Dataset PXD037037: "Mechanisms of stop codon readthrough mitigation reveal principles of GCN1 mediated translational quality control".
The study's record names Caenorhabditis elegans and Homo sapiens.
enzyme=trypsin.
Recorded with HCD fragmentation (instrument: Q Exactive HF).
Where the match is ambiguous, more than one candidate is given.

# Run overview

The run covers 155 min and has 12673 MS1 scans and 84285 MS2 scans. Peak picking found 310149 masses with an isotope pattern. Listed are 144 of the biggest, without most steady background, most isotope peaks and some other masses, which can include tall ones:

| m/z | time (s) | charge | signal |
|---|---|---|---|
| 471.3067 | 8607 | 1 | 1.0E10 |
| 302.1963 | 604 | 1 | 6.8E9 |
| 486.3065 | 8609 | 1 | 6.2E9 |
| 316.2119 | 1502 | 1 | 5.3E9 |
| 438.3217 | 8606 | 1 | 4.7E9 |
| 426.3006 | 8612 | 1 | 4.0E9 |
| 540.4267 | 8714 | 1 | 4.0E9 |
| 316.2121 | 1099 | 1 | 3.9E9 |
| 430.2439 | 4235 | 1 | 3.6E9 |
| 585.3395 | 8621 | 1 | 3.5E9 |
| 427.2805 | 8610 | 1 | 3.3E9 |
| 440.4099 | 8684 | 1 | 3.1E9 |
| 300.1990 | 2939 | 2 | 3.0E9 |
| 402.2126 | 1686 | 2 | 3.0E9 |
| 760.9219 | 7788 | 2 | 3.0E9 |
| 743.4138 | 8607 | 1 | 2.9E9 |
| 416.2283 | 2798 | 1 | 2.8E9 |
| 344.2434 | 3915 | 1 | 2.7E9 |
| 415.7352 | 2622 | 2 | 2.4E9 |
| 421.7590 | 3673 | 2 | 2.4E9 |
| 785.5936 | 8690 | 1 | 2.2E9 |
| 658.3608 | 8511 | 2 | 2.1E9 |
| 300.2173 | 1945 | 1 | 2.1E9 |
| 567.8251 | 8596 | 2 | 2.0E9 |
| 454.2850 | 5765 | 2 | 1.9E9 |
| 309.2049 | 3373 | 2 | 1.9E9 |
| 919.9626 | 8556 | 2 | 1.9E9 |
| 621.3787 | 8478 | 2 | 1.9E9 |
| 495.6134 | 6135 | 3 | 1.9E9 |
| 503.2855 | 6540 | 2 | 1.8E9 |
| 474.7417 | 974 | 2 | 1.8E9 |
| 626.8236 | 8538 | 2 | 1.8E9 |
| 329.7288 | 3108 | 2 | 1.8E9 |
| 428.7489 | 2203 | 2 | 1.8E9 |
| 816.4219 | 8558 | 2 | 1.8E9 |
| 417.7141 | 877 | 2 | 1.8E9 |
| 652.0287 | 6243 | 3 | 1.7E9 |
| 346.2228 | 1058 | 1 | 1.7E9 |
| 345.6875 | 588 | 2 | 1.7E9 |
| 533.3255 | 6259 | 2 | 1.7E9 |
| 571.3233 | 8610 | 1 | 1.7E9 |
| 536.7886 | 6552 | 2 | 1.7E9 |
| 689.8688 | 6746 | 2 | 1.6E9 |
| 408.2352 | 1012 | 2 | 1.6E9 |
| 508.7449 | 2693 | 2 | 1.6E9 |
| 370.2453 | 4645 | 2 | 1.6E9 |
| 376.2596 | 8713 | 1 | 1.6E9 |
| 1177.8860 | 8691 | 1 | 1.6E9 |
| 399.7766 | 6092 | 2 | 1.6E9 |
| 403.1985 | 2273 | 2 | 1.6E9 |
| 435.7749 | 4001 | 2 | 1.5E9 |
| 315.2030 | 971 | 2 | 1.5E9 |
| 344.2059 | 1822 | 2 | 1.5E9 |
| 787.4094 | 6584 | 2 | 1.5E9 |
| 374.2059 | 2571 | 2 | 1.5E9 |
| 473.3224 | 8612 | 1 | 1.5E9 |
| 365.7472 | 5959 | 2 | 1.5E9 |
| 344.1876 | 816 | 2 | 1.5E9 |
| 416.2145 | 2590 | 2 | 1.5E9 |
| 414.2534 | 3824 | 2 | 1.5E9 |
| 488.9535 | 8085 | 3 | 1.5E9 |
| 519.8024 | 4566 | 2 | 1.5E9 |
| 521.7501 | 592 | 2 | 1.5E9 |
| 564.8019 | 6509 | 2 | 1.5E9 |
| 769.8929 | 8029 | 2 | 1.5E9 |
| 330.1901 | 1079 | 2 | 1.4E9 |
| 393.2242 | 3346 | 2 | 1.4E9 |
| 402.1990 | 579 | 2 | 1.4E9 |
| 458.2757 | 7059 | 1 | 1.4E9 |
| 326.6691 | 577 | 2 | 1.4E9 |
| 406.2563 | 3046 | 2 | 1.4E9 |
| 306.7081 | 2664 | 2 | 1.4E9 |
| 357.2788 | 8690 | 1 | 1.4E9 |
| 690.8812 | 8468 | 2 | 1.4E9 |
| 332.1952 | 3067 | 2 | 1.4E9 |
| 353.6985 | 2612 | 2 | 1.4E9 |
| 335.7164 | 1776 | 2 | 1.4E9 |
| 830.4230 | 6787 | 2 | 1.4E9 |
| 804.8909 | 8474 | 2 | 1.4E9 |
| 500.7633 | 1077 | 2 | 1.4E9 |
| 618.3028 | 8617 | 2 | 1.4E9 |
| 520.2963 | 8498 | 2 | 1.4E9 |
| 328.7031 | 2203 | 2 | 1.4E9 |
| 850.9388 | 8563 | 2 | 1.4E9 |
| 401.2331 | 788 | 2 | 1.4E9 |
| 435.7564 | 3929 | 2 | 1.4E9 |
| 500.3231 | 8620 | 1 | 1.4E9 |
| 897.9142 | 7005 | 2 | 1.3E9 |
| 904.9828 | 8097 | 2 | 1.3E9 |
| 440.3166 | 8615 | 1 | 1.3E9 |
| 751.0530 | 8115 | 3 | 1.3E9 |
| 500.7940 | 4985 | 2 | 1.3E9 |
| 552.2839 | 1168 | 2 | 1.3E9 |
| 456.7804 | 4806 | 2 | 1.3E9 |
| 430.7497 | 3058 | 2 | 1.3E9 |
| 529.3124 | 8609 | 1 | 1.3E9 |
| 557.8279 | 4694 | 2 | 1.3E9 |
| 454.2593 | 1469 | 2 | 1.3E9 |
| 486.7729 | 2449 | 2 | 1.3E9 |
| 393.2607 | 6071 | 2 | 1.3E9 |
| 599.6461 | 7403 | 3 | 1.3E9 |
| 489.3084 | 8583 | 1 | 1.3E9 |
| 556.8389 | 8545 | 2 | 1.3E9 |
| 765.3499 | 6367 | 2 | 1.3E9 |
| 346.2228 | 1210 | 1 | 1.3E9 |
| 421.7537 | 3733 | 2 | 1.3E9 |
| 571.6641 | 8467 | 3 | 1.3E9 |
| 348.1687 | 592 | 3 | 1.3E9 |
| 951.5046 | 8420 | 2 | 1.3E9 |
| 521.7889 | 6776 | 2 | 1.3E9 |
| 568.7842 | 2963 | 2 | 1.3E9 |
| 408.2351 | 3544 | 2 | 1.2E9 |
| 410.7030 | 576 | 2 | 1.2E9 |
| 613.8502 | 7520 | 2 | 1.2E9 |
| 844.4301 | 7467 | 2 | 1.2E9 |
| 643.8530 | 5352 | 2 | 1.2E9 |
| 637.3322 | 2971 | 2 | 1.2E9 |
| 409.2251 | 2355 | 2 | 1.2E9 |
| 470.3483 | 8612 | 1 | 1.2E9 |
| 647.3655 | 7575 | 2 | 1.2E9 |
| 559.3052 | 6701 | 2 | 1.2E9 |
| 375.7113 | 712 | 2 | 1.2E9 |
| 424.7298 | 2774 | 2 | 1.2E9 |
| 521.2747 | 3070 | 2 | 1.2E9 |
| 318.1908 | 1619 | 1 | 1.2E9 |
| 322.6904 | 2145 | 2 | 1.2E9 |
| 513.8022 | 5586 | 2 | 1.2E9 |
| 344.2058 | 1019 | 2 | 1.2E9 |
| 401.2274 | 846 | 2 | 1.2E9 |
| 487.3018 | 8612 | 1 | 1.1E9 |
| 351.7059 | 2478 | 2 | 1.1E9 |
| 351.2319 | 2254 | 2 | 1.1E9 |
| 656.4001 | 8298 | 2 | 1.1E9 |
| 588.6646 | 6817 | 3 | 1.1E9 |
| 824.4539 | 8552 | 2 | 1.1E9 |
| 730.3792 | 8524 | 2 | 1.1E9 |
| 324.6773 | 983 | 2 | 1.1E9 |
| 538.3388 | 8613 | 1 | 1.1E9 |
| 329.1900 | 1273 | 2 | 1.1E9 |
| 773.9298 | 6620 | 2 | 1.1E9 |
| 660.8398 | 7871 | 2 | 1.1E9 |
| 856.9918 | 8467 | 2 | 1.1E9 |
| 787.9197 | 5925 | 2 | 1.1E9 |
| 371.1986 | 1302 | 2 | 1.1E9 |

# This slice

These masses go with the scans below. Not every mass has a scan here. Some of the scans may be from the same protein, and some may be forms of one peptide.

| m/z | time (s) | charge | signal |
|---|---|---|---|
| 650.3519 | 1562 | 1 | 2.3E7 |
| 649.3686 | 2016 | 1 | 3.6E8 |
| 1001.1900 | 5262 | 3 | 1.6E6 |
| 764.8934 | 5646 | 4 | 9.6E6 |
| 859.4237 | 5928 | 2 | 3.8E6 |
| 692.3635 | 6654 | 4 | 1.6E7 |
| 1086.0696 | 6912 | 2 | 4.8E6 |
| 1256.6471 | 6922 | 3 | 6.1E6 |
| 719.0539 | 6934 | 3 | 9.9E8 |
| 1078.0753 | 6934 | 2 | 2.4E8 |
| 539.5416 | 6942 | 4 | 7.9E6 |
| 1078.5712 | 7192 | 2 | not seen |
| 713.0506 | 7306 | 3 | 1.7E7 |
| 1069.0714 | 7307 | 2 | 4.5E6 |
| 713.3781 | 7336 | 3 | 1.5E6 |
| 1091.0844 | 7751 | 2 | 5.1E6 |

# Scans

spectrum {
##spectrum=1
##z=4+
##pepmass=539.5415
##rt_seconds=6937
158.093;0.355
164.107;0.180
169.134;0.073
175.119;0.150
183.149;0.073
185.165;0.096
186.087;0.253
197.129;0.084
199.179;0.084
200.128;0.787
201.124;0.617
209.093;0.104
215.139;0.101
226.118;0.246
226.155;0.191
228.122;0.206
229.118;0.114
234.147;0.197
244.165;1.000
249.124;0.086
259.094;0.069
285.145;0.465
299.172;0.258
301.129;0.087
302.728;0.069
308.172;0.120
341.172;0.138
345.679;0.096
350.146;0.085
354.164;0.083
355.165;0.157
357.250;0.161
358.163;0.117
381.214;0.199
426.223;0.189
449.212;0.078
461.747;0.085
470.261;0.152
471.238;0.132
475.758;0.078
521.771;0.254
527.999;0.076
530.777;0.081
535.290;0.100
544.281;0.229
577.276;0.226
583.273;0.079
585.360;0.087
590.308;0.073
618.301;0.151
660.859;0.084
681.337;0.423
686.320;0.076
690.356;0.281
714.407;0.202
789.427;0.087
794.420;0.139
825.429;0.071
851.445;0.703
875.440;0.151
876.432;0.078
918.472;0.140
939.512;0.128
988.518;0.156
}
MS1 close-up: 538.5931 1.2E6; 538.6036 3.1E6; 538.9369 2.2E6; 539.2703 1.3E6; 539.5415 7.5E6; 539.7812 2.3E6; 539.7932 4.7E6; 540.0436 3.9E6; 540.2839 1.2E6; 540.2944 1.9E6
Call: NALPDHVQIVEPQEEVLPK (confident, 99%)
What each peak is: 244.165 -> y2, 357.250 -> y3, 585.360 -> y5, 714.407 -> y6, 939.512 -> y8, 470.261 -> y8++, 186.087 -> b2, 299.172 -> b3, 875.440 -> b8, 988.518 -> b9, 226.155 -> y2-H2O, 825.429 -> y7-NH3, 461.747 -> y8-NH3++, 158.093 -> a2, 535.290 -> precursor-NH3++++, 350.146 -> int(PDH), 358.163 -> int(EEV), 449.212 -> int(PDHV), 577.276 -> int(PDHVQ), 583.273 -> int(PQEEV), 690.356 -> int(PDHVQI)

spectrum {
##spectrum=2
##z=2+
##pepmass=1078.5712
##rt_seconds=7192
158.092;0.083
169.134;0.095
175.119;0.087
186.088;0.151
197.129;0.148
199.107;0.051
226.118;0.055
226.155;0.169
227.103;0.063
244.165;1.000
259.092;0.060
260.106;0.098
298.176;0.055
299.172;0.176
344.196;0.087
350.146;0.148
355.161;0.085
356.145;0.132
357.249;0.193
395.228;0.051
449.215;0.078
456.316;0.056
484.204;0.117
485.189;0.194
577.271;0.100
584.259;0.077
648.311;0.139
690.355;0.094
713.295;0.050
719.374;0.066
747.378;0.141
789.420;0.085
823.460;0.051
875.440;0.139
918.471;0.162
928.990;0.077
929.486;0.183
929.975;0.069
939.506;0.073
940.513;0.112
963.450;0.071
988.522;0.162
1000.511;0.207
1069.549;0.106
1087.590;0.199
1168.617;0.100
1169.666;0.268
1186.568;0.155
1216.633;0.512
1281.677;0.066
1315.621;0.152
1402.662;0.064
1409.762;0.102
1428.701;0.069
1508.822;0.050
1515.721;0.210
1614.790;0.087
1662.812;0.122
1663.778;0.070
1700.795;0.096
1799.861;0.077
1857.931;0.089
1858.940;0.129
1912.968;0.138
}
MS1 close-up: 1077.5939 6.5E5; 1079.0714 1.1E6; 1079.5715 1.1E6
Against scan 1, this peptide measures about 0.99 Da heavier. The peaks in common include that scan's b2, b3, b8, b9, y2 and y3.
Call: NALPDHVQIVEPQ[+0.9840]EEVLPK (fairly confident, 95%)
What each peak is: 244.165 -> y2, 357.249 -> y3, 456.316 -> y4, 1069.549 -> y9, 1168.617 -> y10, 1409.762 -> y12, 1508.822 -> y13, 929.486 -> y16++, 186.088 -> b2, 299.172 -> b3, 648.311 -> b6, 747.378 -> b7, 875.440 -> b8, 988.522 -> b9, 1087.590 -> b10, 1216.633 -> b11, 1700.795 -> b15, 1799.861 -> b16, 1912.968 -> b17, 226.155 -> y2-H2O, 158.092 -> a2, 199.107 -> int(EP-CO), 227.103 -> int(EP), 259.092 -> int(Q[+0.9840]E), 350.146 -> int(PDH), 356.145 -> int(EPQ[+0.9840]), 449.215 -> int(PDHV), 485.189 -> int(EPQ[+0.9840]E), 577.271 -> int(PDHVQ), 584.259 -> int(PQ[+0.9840]EEV), 690.355 -> int(PDHVQI)

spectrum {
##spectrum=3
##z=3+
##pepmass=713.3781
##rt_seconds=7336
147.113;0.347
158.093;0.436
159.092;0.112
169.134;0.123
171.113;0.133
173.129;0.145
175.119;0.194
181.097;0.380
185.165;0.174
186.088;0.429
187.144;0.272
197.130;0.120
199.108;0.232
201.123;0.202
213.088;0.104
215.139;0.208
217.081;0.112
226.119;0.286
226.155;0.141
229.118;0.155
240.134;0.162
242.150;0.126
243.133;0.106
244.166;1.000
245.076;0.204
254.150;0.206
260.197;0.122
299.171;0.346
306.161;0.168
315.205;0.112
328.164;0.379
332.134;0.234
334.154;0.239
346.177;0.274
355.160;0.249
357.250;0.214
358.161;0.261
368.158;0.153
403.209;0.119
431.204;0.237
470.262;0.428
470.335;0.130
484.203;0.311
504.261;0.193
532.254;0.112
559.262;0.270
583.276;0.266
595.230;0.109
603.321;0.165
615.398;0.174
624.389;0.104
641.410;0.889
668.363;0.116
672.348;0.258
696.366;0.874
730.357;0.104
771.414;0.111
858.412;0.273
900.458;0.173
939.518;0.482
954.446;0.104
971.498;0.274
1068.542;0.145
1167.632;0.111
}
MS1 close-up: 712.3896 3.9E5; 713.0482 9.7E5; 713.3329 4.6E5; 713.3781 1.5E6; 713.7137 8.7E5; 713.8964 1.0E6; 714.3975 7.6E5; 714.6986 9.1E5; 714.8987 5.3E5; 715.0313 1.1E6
Call: unassigned

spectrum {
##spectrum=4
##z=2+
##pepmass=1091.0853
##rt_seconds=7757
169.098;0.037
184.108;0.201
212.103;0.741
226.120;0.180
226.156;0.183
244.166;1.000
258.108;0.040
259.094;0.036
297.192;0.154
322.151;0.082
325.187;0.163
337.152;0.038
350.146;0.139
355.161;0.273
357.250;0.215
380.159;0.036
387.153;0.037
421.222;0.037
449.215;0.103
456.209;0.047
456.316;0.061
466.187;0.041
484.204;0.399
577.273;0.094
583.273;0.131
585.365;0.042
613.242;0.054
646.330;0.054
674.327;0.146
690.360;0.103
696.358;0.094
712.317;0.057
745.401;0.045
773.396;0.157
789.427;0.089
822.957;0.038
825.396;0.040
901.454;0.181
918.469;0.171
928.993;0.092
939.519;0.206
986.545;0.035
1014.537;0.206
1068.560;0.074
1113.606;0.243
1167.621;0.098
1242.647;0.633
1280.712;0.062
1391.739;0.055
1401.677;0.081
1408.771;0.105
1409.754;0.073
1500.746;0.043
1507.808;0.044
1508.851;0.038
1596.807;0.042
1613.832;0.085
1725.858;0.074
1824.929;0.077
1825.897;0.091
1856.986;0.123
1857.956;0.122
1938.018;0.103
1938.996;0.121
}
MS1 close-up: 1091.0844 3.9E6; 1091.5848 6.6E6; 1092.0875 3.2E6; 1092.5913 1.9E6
Against scan 1, the neutral mass is about 26.02 Da heavier. Recurring here: scan 1's y2, y3, y5 and y8. Moved by the same mass: that scan's b2 to 212.103, b3 to 325.187, b8 to 901.454, b9 to 1014.537.
Call: [+26.0157]-NALPDHVQIVEPQEEVLPK (leaning, 80%); or another sequence or form (doubtful, 20%)
What each peak is: 244.166 -> y2, 357.250 -> y3, 456.316 -> y4, 585.365 -> y5, 939.519 -> y8, 1068.560 -> y9, 1167.621 -> y10, 1280.712 -> y11, 1408.771 -> y12, 822.957 -> y14++, 1856.986 -> y16, 928.993 -> y16++, 212.103 -> b2, 325.187 -> b3, 674.327 -> b6, 773.396 -> b7, 901.454 -> b8, 1014.537 -> b9, 1113.606 -> b10, 1242.647 -> b11, 1596.807 -> b14, 1725.858 -> b15, 1824.929 -> b16, 1938.018 -> b17, 226.156 -> y2-H2O, 1391.739 -> y12-NH3, 184.108 -> a2, 297.192 -> a3, 646.330 -> a6, 745.401 -> a7, 986.545 -> a9, 226.120 -> int(PQ), 258.108 -> int(QE), 259.094 -> int(EE), 337.152 -> int(EPQ-H2O), 350.146 -> int(PDH), 355.161 -> int(EPQ), 387.153 -> int(QEE), 449.215 -> int(PDHV), 484.204 -> int(EPQE), 577.273 -> int(PDHVQ), 583.273 -> int(PQEEV), 690.360 -> int(PDHVQI), 696.358 -> int(PQEEVL)

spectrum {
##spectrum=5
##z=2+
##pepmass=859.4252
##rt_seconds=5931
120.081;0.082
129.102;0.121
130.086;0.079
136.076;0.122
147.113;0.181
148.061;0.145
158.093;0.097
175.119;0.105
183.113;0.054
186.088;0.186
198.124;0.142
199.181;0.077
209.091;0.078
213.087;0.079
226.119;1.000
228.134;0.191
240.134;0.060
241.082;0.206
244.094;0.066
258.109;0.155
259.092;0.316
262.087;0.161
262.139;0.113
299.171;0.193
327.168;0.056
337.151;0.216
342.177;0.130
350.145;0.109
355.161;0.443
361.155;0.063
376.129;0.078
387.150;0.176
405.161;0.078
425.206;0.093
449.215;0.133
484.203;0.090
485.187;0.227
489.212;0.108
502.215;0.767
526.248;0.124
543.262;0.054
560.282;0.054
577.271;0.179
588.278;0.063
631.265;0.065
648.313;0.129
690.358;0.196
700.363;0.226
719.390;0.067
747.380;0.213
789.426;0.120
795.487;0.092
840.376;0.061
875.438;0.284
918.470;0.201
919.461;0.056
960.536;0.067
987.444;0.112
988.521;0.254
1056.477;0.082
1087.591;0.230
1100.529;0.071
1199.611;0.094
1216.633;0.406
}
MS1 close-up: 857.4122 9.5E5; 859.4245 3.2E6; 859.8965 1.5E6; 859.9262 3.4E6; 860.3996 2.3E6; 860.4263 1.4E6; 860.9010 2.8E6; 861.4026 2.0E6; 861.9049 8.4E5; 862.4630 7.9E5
Compared with scan 1, this peptide measures about 437.30 Da lighter. Shared peaks include scan 1's b2, b3, b8 and b9. Shifted by that mass: that scan's y5 to 148.061 (y1 here), y8 to 502.215 (y4 here).
Call: NALPDHVQIVEPQEE (confident, 99%)
What each peak is: 148.061 -> y1, 405.161 -> y3, 502.215 -> y4, 186.088 -> b2, 299.171 -> b3, 648.313 -> b6, 747.380 -> b7, 875.438 -> b8, 988.521 -> b9, 1087.591 -> b10, 1216.633 -> b11, 259.092 -> y2-H2O, 387.150 -> y3-H2O, 484.203 -> y4-H2O, 485.187 -> y4-NH3, 1199.611 -> b11-NH3, 158.093 -> a2, 337.151 -> int(EPQ-H2O), 350.145 -> int(PDH), 355.161 -> int(EPQ), 449.215 -> int(PDHV), 577.271 -> int(PDHVQ), 690.358 -> int(PDHVQI)

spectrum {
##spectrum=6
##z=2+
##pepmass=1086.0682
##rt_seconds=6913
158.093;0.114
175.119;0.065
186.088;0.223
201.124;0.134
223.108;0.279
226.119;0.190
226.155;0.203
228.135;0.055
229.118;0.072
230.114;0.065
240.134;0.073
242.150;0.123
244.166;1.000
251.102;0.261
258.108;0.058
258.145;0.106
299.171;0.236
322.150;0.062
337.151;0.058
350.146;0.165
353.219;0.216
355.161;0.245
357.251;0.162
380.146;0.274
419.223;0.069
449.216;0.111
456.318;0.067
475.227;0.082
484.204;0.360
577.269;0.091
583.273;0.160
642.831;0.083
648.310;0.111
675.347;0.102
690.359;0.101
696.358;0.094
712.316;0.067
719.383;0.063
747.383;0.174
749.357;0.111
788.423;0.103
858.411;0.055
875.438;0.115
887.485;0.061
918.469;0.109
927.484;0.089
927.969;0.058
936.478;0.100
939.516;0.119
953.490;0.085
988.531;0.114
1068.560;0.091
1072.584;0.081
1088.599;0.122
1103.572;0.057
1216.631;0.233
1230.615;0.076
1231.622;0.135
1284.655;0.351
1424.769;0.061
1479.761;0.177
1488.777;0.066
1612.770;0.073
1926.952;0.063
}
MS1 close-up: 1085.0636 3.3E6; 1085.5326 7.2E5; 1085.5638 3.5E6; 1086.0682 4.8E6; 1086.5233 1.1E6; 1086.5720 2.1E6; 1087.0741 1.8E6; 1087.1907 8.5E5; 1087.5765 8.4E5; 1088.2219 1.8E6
Call: unassigned

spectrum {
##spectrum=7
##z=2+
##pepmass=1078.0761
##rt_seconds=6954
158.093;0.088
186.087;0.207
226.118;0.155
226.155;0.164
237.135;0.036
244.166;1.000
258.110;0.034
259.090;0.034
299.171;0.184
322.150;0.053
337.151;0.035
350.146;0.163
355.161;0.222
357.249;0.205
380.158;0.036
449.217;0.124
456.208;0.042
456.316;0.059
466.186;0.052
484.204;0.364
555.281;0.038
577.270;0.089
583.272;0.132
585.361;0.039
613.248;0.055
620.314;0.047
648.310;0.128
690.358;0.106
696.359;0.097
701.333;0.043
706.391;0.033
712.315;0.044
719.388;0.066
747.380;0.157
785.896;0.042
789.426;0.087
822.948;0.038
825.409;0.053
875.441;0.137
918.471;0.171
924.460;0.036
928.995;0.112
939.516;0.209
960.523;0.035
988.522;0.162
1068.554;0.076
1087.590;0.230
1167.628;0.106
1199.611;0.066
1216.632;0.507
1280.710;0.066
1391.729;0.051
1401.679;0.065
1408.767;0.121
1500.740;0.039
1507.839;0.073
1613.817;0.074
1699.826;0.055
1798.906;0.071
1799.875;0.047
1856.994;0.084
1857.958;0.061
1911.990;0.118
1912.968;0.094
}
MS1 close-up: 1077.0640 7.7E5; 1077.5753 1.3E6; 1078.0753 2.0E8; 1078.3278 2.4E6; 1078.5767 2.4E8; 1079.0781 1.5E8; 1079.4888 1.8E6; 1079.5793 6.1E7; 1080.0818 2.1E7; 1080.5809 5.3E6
Same neutral mass as scan 1, at another charge and at about the same time. The peaks in common include scan 1's b2, b3, b8, b9, y2, y3, y5 and y8.
Call: NALPDHVQIVEPQEEVLPK (confident, 99%)
What each peak is: 244.166 -> y2, 357.249 -> y3, 456.316 -> y4, 585.361 -> y5, 939.516 -> y8, 1068.554 -> y9, 1167.628 -> y10, 1280.710 -> y11, 1408.767 -> y12, 1507.839 -> y13, 822.948 -> y14++, 928.995 -> y16++, 186.087 -> b2, 299.171 -> b3, 648.310 -> b6, 747.380 -> b7, 875.441 -> b8, 988.522 -> b9, 1087.590 -> b10, 1216.632 -> b11, 785.896 -> b14++, 1699.826 -> b15, 1798.906 -> b16, 1911.990 -> b17, 226.155 -> y2-H2O, 1199.611 -> b11-NH3, 158.093 -> a2, 620.314 -> a6, 719.388 -> a7, 960.523 -> a9, 226.118 -> int(PQ), 237.135 -> int(HV), 258.110 -> int(QE), 259.090 -> int(EE), 337.151 -> int(EPQ-H2O), 350.146 -> int(PDH), 355.161 -> int(EPQ), 449.217 -> int(PDHV), 484.204 -> int(EPQE), 577.270 -> int(PDHVQ), 583.272 -> int(PQEEV), 690.358 -> int(PDHVQI), 696.359 -> int(PQEEVL)

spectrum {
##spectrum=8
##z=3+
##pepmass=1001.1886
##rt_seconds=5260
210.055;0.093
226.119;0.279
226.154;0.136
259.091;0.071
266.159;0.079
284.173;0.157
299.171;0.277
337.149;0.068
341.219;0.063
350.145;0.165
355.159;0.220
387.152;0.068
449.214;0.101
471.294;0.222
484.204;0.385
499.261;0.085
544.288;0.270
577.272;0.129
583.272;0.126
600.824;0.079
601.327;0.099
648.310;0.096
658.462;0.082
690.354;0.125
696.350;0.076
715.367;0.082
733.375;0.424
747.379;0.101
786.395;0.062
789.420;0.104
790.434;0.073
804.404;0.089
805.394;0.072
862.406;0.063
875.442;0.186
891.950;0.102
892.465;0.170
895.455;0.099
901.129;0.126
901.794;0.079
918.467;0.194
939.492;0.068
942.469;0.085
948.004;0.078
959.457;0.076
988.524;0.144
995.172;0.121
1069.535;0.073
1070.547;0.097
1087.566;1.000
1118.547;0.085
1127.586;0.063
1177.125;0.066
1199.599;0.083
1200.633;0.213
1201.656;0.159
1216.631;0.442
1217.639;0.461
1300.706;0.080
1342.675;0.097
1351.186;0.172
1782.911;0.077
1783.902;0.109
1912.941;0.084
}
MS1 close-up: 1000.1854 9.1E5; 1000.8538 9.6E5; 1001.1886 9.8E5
Call: NALPDHVQIVEPQ[+0.9840]EEVLPKEPHSQHK as its M+2 isotope (tentative, 60%); or NALPDHVQIVEPQEEVLPKEPHSQHK as its M+3 isotope (doubtful, 30%)
The 1 Da shift has two readings: isotope or deamidation.
What each peak is (top candidate): 284.173 -> y2, 499.261 -> y4, 733.375 -> y6, 862.406 -> y7, 1087.566 -> y9, 1200.633 -> y10, 600.824 -> y10++, 1783.902 -> y15, 892.465 -> y15++, 1351.186 -> y23++, 901.129 -> y23+++, 299.171 -> b3, 648.310 -> b6, 747.379 -> b7, 875.442 -> b8, 988.524 -> b9, 1216.631 -> b11, 786.395 -> b14++, 1912.941 -> b17, 266.159 -> y2-H2O, 715.367 -> y6-H2O, 1069.535 -> y9-H2O, 1118.547 -> y19-NH3++, 1342.675 -> y23-NH3++, 1070.547 -> b10-NH3, 1199.599 -> b11-NH3, 226.154 -> int(PK), 259.091 -> int(Q[+0.9840]E), 341.219 -> int(VQI), 350.145 -> int(PDH), 449.214 -> int(PDHV), 577.272 -> int(PDHVQ), 690.354 -> int(PDHVQI), 601.327 -> y10++ isotope, 1217.639 -> b11 isotope

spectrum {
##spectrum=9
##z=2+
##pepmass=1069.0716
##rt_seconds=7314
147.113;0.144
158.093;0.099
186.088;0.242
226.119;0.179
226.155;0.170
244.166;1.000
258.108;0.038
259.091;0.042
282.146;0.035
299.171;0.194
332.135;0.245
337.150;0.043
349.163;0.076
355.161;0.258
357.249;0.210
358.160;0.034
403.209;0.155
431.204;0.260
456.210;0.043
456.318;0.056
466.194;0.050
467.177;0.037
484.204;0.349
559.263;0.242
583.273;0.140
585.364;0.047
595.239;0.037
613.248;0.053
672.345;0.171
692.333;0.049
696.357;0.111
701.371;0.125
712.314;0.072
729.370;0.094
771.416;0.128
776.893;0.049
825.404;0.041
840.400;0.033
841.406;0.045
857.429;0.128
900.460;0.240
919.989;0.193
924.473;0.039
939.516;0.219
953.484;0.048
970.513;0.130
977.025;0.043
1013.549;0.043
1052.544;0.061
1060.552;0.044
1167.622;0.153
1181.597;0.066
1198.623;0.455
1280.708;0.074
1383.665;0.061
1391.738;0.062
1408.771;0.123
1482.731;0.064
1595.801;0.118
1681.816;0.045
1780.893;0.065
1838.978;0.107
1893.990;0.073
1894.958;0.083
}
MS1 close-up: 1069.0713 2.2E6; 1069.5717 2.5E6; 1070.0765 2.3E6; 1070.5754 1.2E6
Compared with scan 1, the neutral mass is about 18.01 Da lighter. Shared peaks include that scan's b2, b3, y2, y3, y5 and y8. Shifted by that mass: that scan's b8 to 857.429, b9 to 970.513.
Call: NALPD[-18.0106]HVQIVEPQEEVLPK (fairly confident, 85%); or another sequence or form (doubtful, 15%)
What each peak is: 147.113 -> y1, 244.166 -> y2, 357.249 -> y3, 456.318 -> y4, 585.364 -> y5, 939.516 -> y8, 1167.622 -> y10, 1280.708 -> y11, 1408.771 -> y12, 1838.978 -> y16, 919.989 -> y16++, 186.088 -> b2, 299.171 -> b3, 729.370 -> b7, 857.429 -> b8, 970.513 -> b9, 1198.623 -> b11, 776.893 -> b14++, 1681.816 -> b15, 841.406 -> b15++, 1780.893 -> b16, 1893.990 -> b17, 226.155 -> y2-H2O, 1391.738 -> y12-NH3, 282.146 -> b3-NH3, 840.400 -> b8-NH3, 953.484 -> b9-NH3, 1052.544 -> b10-NH3, 1181.597 -> b11-NH3, 158.093 -> a2, 701.371 -> a7, 1060.552 -> precursor-NH3++, 226.119 -> int(PQ), 258.108 -> int(QE), 259.091 -> int(EE), 332.135 -> int(PD[-18.0106]H), 337.150 -> int(EPQ-H2O), 355.161 -> int(EPQ), 358.160 -> int(EEV), 431.204 -> int(PD[-18.0106]HV), 484.204 -> int(EPQE), 559.263 -> int(PD[-18.0106]HVQ), 583.273 -> int(PQEEV), 672.345 -> int(PD[-18.0106]HVQI), 696.357 -> int(PQEEVL)

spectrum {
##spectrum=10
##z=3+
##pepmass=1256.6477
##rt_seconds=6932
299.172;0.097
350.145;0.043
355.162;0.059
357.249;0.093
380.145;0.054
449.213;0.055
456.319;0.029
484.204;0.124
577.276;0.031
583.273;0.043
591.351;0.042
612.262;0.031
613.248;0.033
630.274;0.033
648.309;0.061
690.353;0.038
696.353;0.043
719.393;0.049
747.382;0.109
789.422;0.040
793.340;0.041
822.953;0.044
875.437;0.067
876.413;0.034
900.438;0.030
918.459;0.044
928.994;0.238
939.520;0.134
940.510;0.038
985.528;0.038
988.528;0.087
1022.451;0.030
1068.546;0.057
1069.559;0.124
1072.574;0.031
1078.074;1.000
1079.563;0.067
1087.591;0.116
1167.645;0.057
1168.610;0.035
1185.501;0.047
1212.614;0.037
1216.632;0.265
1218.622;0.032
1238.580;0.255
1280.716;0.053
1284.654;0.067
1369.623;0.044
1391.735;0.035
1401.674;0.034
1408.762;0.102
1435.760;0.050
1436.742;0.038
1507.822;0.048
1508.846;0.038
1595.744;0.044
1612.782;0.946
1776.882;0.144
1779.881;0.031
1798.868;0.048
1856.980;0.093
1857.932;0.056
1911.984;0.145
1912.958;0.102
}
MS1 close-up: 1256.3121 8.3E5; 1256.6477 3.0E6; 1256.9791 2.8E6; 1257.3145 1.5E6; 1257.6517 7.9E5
Call: IM[+15.9949]LPYDPRGQN[+0.9840]GPRNALPDHVQIVEPQEEVLPK as its M+1 isotope (tentative, 50%); or IM[+15.9949]LPYDPRGQNGPRN[+0.9840]ALPDHVQIVEPQEEVLPK as its M+1 isotope (doubtful, 25%); or IM[+15.9949]LPYDPRGQ[+0.9840]NGPRNALPDHVQIVEPQEEVLPK as its M+1 isotope (doubtful, 5%); or another sequence or form (doubtful, 20%)
What each peak is (top candidate): 357.249 -> y3, 456.319 -> y4, 939.520 -> y8, 1068.546 -> y9, 1167.645 -> y10, 1280.716 -> y11, 1408.762 -> y12, 1507.822 -> y13, 822.953 -> y14++, 1856.980 -> y16, 928.994 -> y16++, 985.528 -> y17++, 1078.074 -> y19++, 1218.622 -> y32+++, 1612.782 -> b14, 1391.735 -> y12-NH3, 1069.559 -> y19-NH3++, 1595.744 -> b14-NH3, 1779.881 -> b16-H2O, 299.172 -> int(NAL), 350.145 -> int(PDH), 355.162 -> int(EPQ), 449.213 -> int(PDHV), 484.204 -> int(EPQE), 577.276 -> int(PDHVQ), 583.273 -> int(PQEEV), 690.353 -> int(PDHVQI), 696.353 -> int(PQEEVL)

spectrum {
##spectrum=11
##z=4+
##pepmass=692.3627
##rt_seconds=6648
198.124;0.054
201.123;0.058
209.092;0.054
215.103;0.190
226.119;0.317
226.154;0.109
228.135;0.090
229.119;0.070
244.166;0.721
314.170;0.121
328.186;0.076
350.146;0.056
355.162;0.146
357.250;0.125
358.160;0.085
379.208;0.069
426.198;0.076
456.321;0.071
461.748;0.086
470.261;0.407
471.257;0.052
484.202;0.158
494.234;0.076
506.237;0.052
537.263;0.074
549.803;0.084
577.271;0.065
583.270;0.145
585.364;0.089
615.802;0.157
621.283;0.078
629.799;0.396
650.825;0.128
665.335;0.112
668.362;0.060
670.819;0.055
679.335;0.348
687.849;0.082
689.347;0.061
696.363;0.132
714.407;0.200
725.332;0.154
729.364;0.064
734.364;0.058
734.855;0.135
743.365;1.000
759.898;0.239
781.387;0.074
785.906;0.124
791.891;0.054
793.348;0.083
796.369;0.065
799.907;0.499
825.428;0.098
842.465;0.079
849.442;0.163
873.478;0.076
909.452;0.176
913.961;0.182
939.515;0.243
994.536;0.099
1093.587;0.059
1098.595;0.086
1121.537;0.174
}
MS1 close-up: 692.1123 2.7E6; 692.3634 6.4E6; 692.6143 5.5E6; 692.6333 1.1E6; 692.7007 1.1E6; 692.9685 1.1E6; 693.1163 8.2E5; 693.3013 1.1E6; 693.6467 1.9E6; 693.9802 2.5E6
Call: GQN[+0.9840]GPRNALPDHVQIVEPQEEVLPK as its M+1 isotope (tentative, 60%); or GQNGPRN[+0.9840]ALPDHVQIVEPQEEVLPK as its M+1 isotope (doubtful, 25%); or another sequence or form (doubtful, 15%)
What each peak is (top candidate): 244.166 -> y2, 357.250 -> y3, 456.321 -> y4, 585.364 -> y5, 714.407 -> y6, 842.465 -> y7, 939.515 -> y8, 470.261 -> y8++, 725.332 -> b7, 796.369 -> b8, 909.452 -> b9, 1121.537 -> b11, 629.799 -> b12++, 679.335 -> b13++, 743.365 -> b14++, 799.907 -> b15++, 849.442 -> b16++, 913.961 -> b17++, 226.154 -> y2-H2O, 825.428 -> y7-NH3, 461.748 -> y8-NH3++, 621.283 -> b12-NH3++, 670.819 -> b13-NH3++, 734.364 -> b14-H2O++, 734.855 -> b14-NH3++, 687.849 -> precursor-NH3++++, 198.124 -> int(PQ-CO), 201.123 -> int(VE-CO), 226.119 -> int(PQ), 228.135 -> int(VQ), 229.119 -> int(VE), 350.146 -> int(PDH), 355.162 -> int(EPQ), 358.160 -> int(EEV), 484.202 -> int(EPQE), 577.271 -> int(PDHVQ), 583.270 -> int(PQEEV)

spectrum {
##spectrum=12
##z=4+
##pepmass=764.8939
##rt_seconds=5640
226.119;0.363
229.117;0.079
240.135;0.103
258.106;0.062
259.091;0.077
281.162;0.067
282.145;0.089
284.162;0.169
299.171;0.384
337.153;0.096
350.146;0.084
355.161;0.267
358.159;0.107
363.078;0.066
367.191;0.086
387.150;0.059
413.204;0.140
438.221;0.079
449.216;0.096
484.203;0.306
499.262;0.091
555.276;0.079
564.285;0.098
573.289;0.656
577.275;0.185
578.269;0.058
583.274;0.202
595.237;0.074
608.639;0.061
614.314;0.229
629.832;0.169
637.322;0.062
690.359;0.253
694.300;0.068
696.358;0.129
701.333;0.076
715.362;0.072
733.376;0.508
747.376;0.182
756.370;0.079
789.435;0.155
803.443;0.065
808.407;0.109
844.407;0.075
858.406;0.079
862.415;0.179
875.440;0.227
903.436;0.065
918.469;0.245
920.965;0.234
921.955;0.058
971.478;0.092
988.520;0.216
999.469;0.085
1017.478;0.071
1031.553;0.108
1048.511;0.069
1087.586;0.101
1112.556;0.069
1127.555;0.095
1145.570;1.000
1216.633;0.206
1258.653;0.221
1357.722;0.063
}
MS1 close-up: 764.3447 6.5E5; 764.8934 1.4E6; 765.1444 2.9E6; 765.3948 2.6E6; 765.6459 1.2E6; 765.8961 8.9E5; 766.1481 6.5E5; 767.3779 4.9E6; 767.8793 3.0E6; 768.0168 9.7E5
Against scan 7, this peptide measures about 901.41 Da heavier. The peaks in common include scan 7's b3, b7, b8, b9, b10 and b11. Moved by the same mass: that scan's y2 to 1145.570 (y9 here), y3 to 1258.653 (y10 here), y4 to 1357.722 (y11 here).
Call: NALPDHVQIVEPQEEVLPK[+58.0055]EPHSQHK (leaning, 75%); or another sequence or form (doubtful, 25%)
What each peak is: 499.262 -> y4, 733.376 -> y6, 367.191 -> y6++, 862.415 -> y7, 1048.511 -> y8, 1145.570 -> y9, 573.289 -> y9++, 1258.653 -> y10, 629.832 -> y10++, 1357.722 -> y11, 808.407 -> y13++, 920.965 -> y15++, 614.314 -> y15+++, 299.171 -> b3, 747.376 -> b7, 875.440 -> b8, 438.221 -> b8++, 988.520 -> b9, 1087.586 -> b10, 1216.633 -> b11, 715.362 -> y6-H2O, 844.407 -> y7-H2O, 1127.555 -> y9-H2O, 564.285 -> y9-H2O++, 281.162 -> b3-H2O, 282.145 -> b3-NH3, 858.406 -> b8-NH3, 226.119 -> int(PQ), 229.117 -> int(VE), 259.091 -> int(EE), 284.162 -> int(PK[+58.0055]), 337.153 -> int(EPQ-H2O), 350.146 -> int(PDH), 355.161 -> int(EPQ), 358.159 -> int(EEV), 387.150 -> int(QEE), 413.204 -> int(PK[+58.0055]E), 449.216 -> int(PDHV), 484.203 -> int(EPQE), 577.275 -> int(PDHVQ), 583.274 -> int(PQEEV), 690.359 -> int(PDHVQI), 696.358 -> int(PQEEVL)

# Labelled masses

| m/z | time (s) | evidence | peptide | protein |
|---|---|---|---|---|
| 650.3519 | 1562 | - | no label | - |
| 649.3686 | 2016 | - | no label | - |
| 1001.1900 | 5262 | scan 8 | NALPDHVQIVEPQ[+0.9840]EEVLPKEPHSQHK as its M+2 isotope (uncertain) | rps-3 |
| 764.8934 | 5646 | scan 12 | NALPDHVQIVEPQEEVLPK[+58.0055]EPHSQHK (uncertain) | rps-3, if the peptide is right |
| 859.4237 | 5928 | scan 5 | NALPDHVQIVEPQEE | rps-3 |
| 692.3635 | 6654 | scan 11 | GQN[+0.9840]GPRNALPDHVQIVEPQEEVLPK as its M+1 isotope (uncertain) | rps-3 |
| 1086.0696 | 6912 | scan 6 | no label | - |
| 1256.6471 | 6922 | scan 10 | IM[+15.9949]LPYDPRGQN[+0.9840]GPRNALPDHVQIVEPQEEVLPK as its M+1 isotope (uncertain) | rps-3, if the peptide is right |
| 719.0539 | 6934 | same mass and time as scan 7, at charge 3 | NALPDHVQIVEPQEEVLPK | rps-3 |
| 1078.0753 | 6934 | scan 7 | NALPDHVQIVEPQEEVLPK | rps-3 |
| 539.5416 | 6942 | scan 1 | NALPDHVQIVEPQEEVLPK | rps-3 |
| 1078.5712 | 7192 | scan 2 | NALPDHVQIVEPQ[+0.9840]EEVLPK | rps-3 |
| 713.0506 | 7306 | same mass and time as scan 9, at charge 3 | NALPD[-18.0106]HVQIVEPQEEVLPK | rps-3 |
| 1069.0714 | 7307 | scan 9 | NALPD[-18.0106]HVQIVEPQEEVLPK | rps-3 |
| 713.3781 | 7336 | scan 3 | no label | - |
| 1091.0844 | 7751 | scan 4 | [+26.0157]-NALPDHVQIVEPQEEVLPK (uncertain) | rps-3, if the peptide is right |

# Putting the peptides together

- Scans 1, 2, 5, 7, 8, 9 and 11: 4 peptides of Small ribosomal subunit protein uS3 (rps-3, P48152). These scans cover residues 198-229 of its 247 residues. Scans 4, 10 and 12 may belong here too.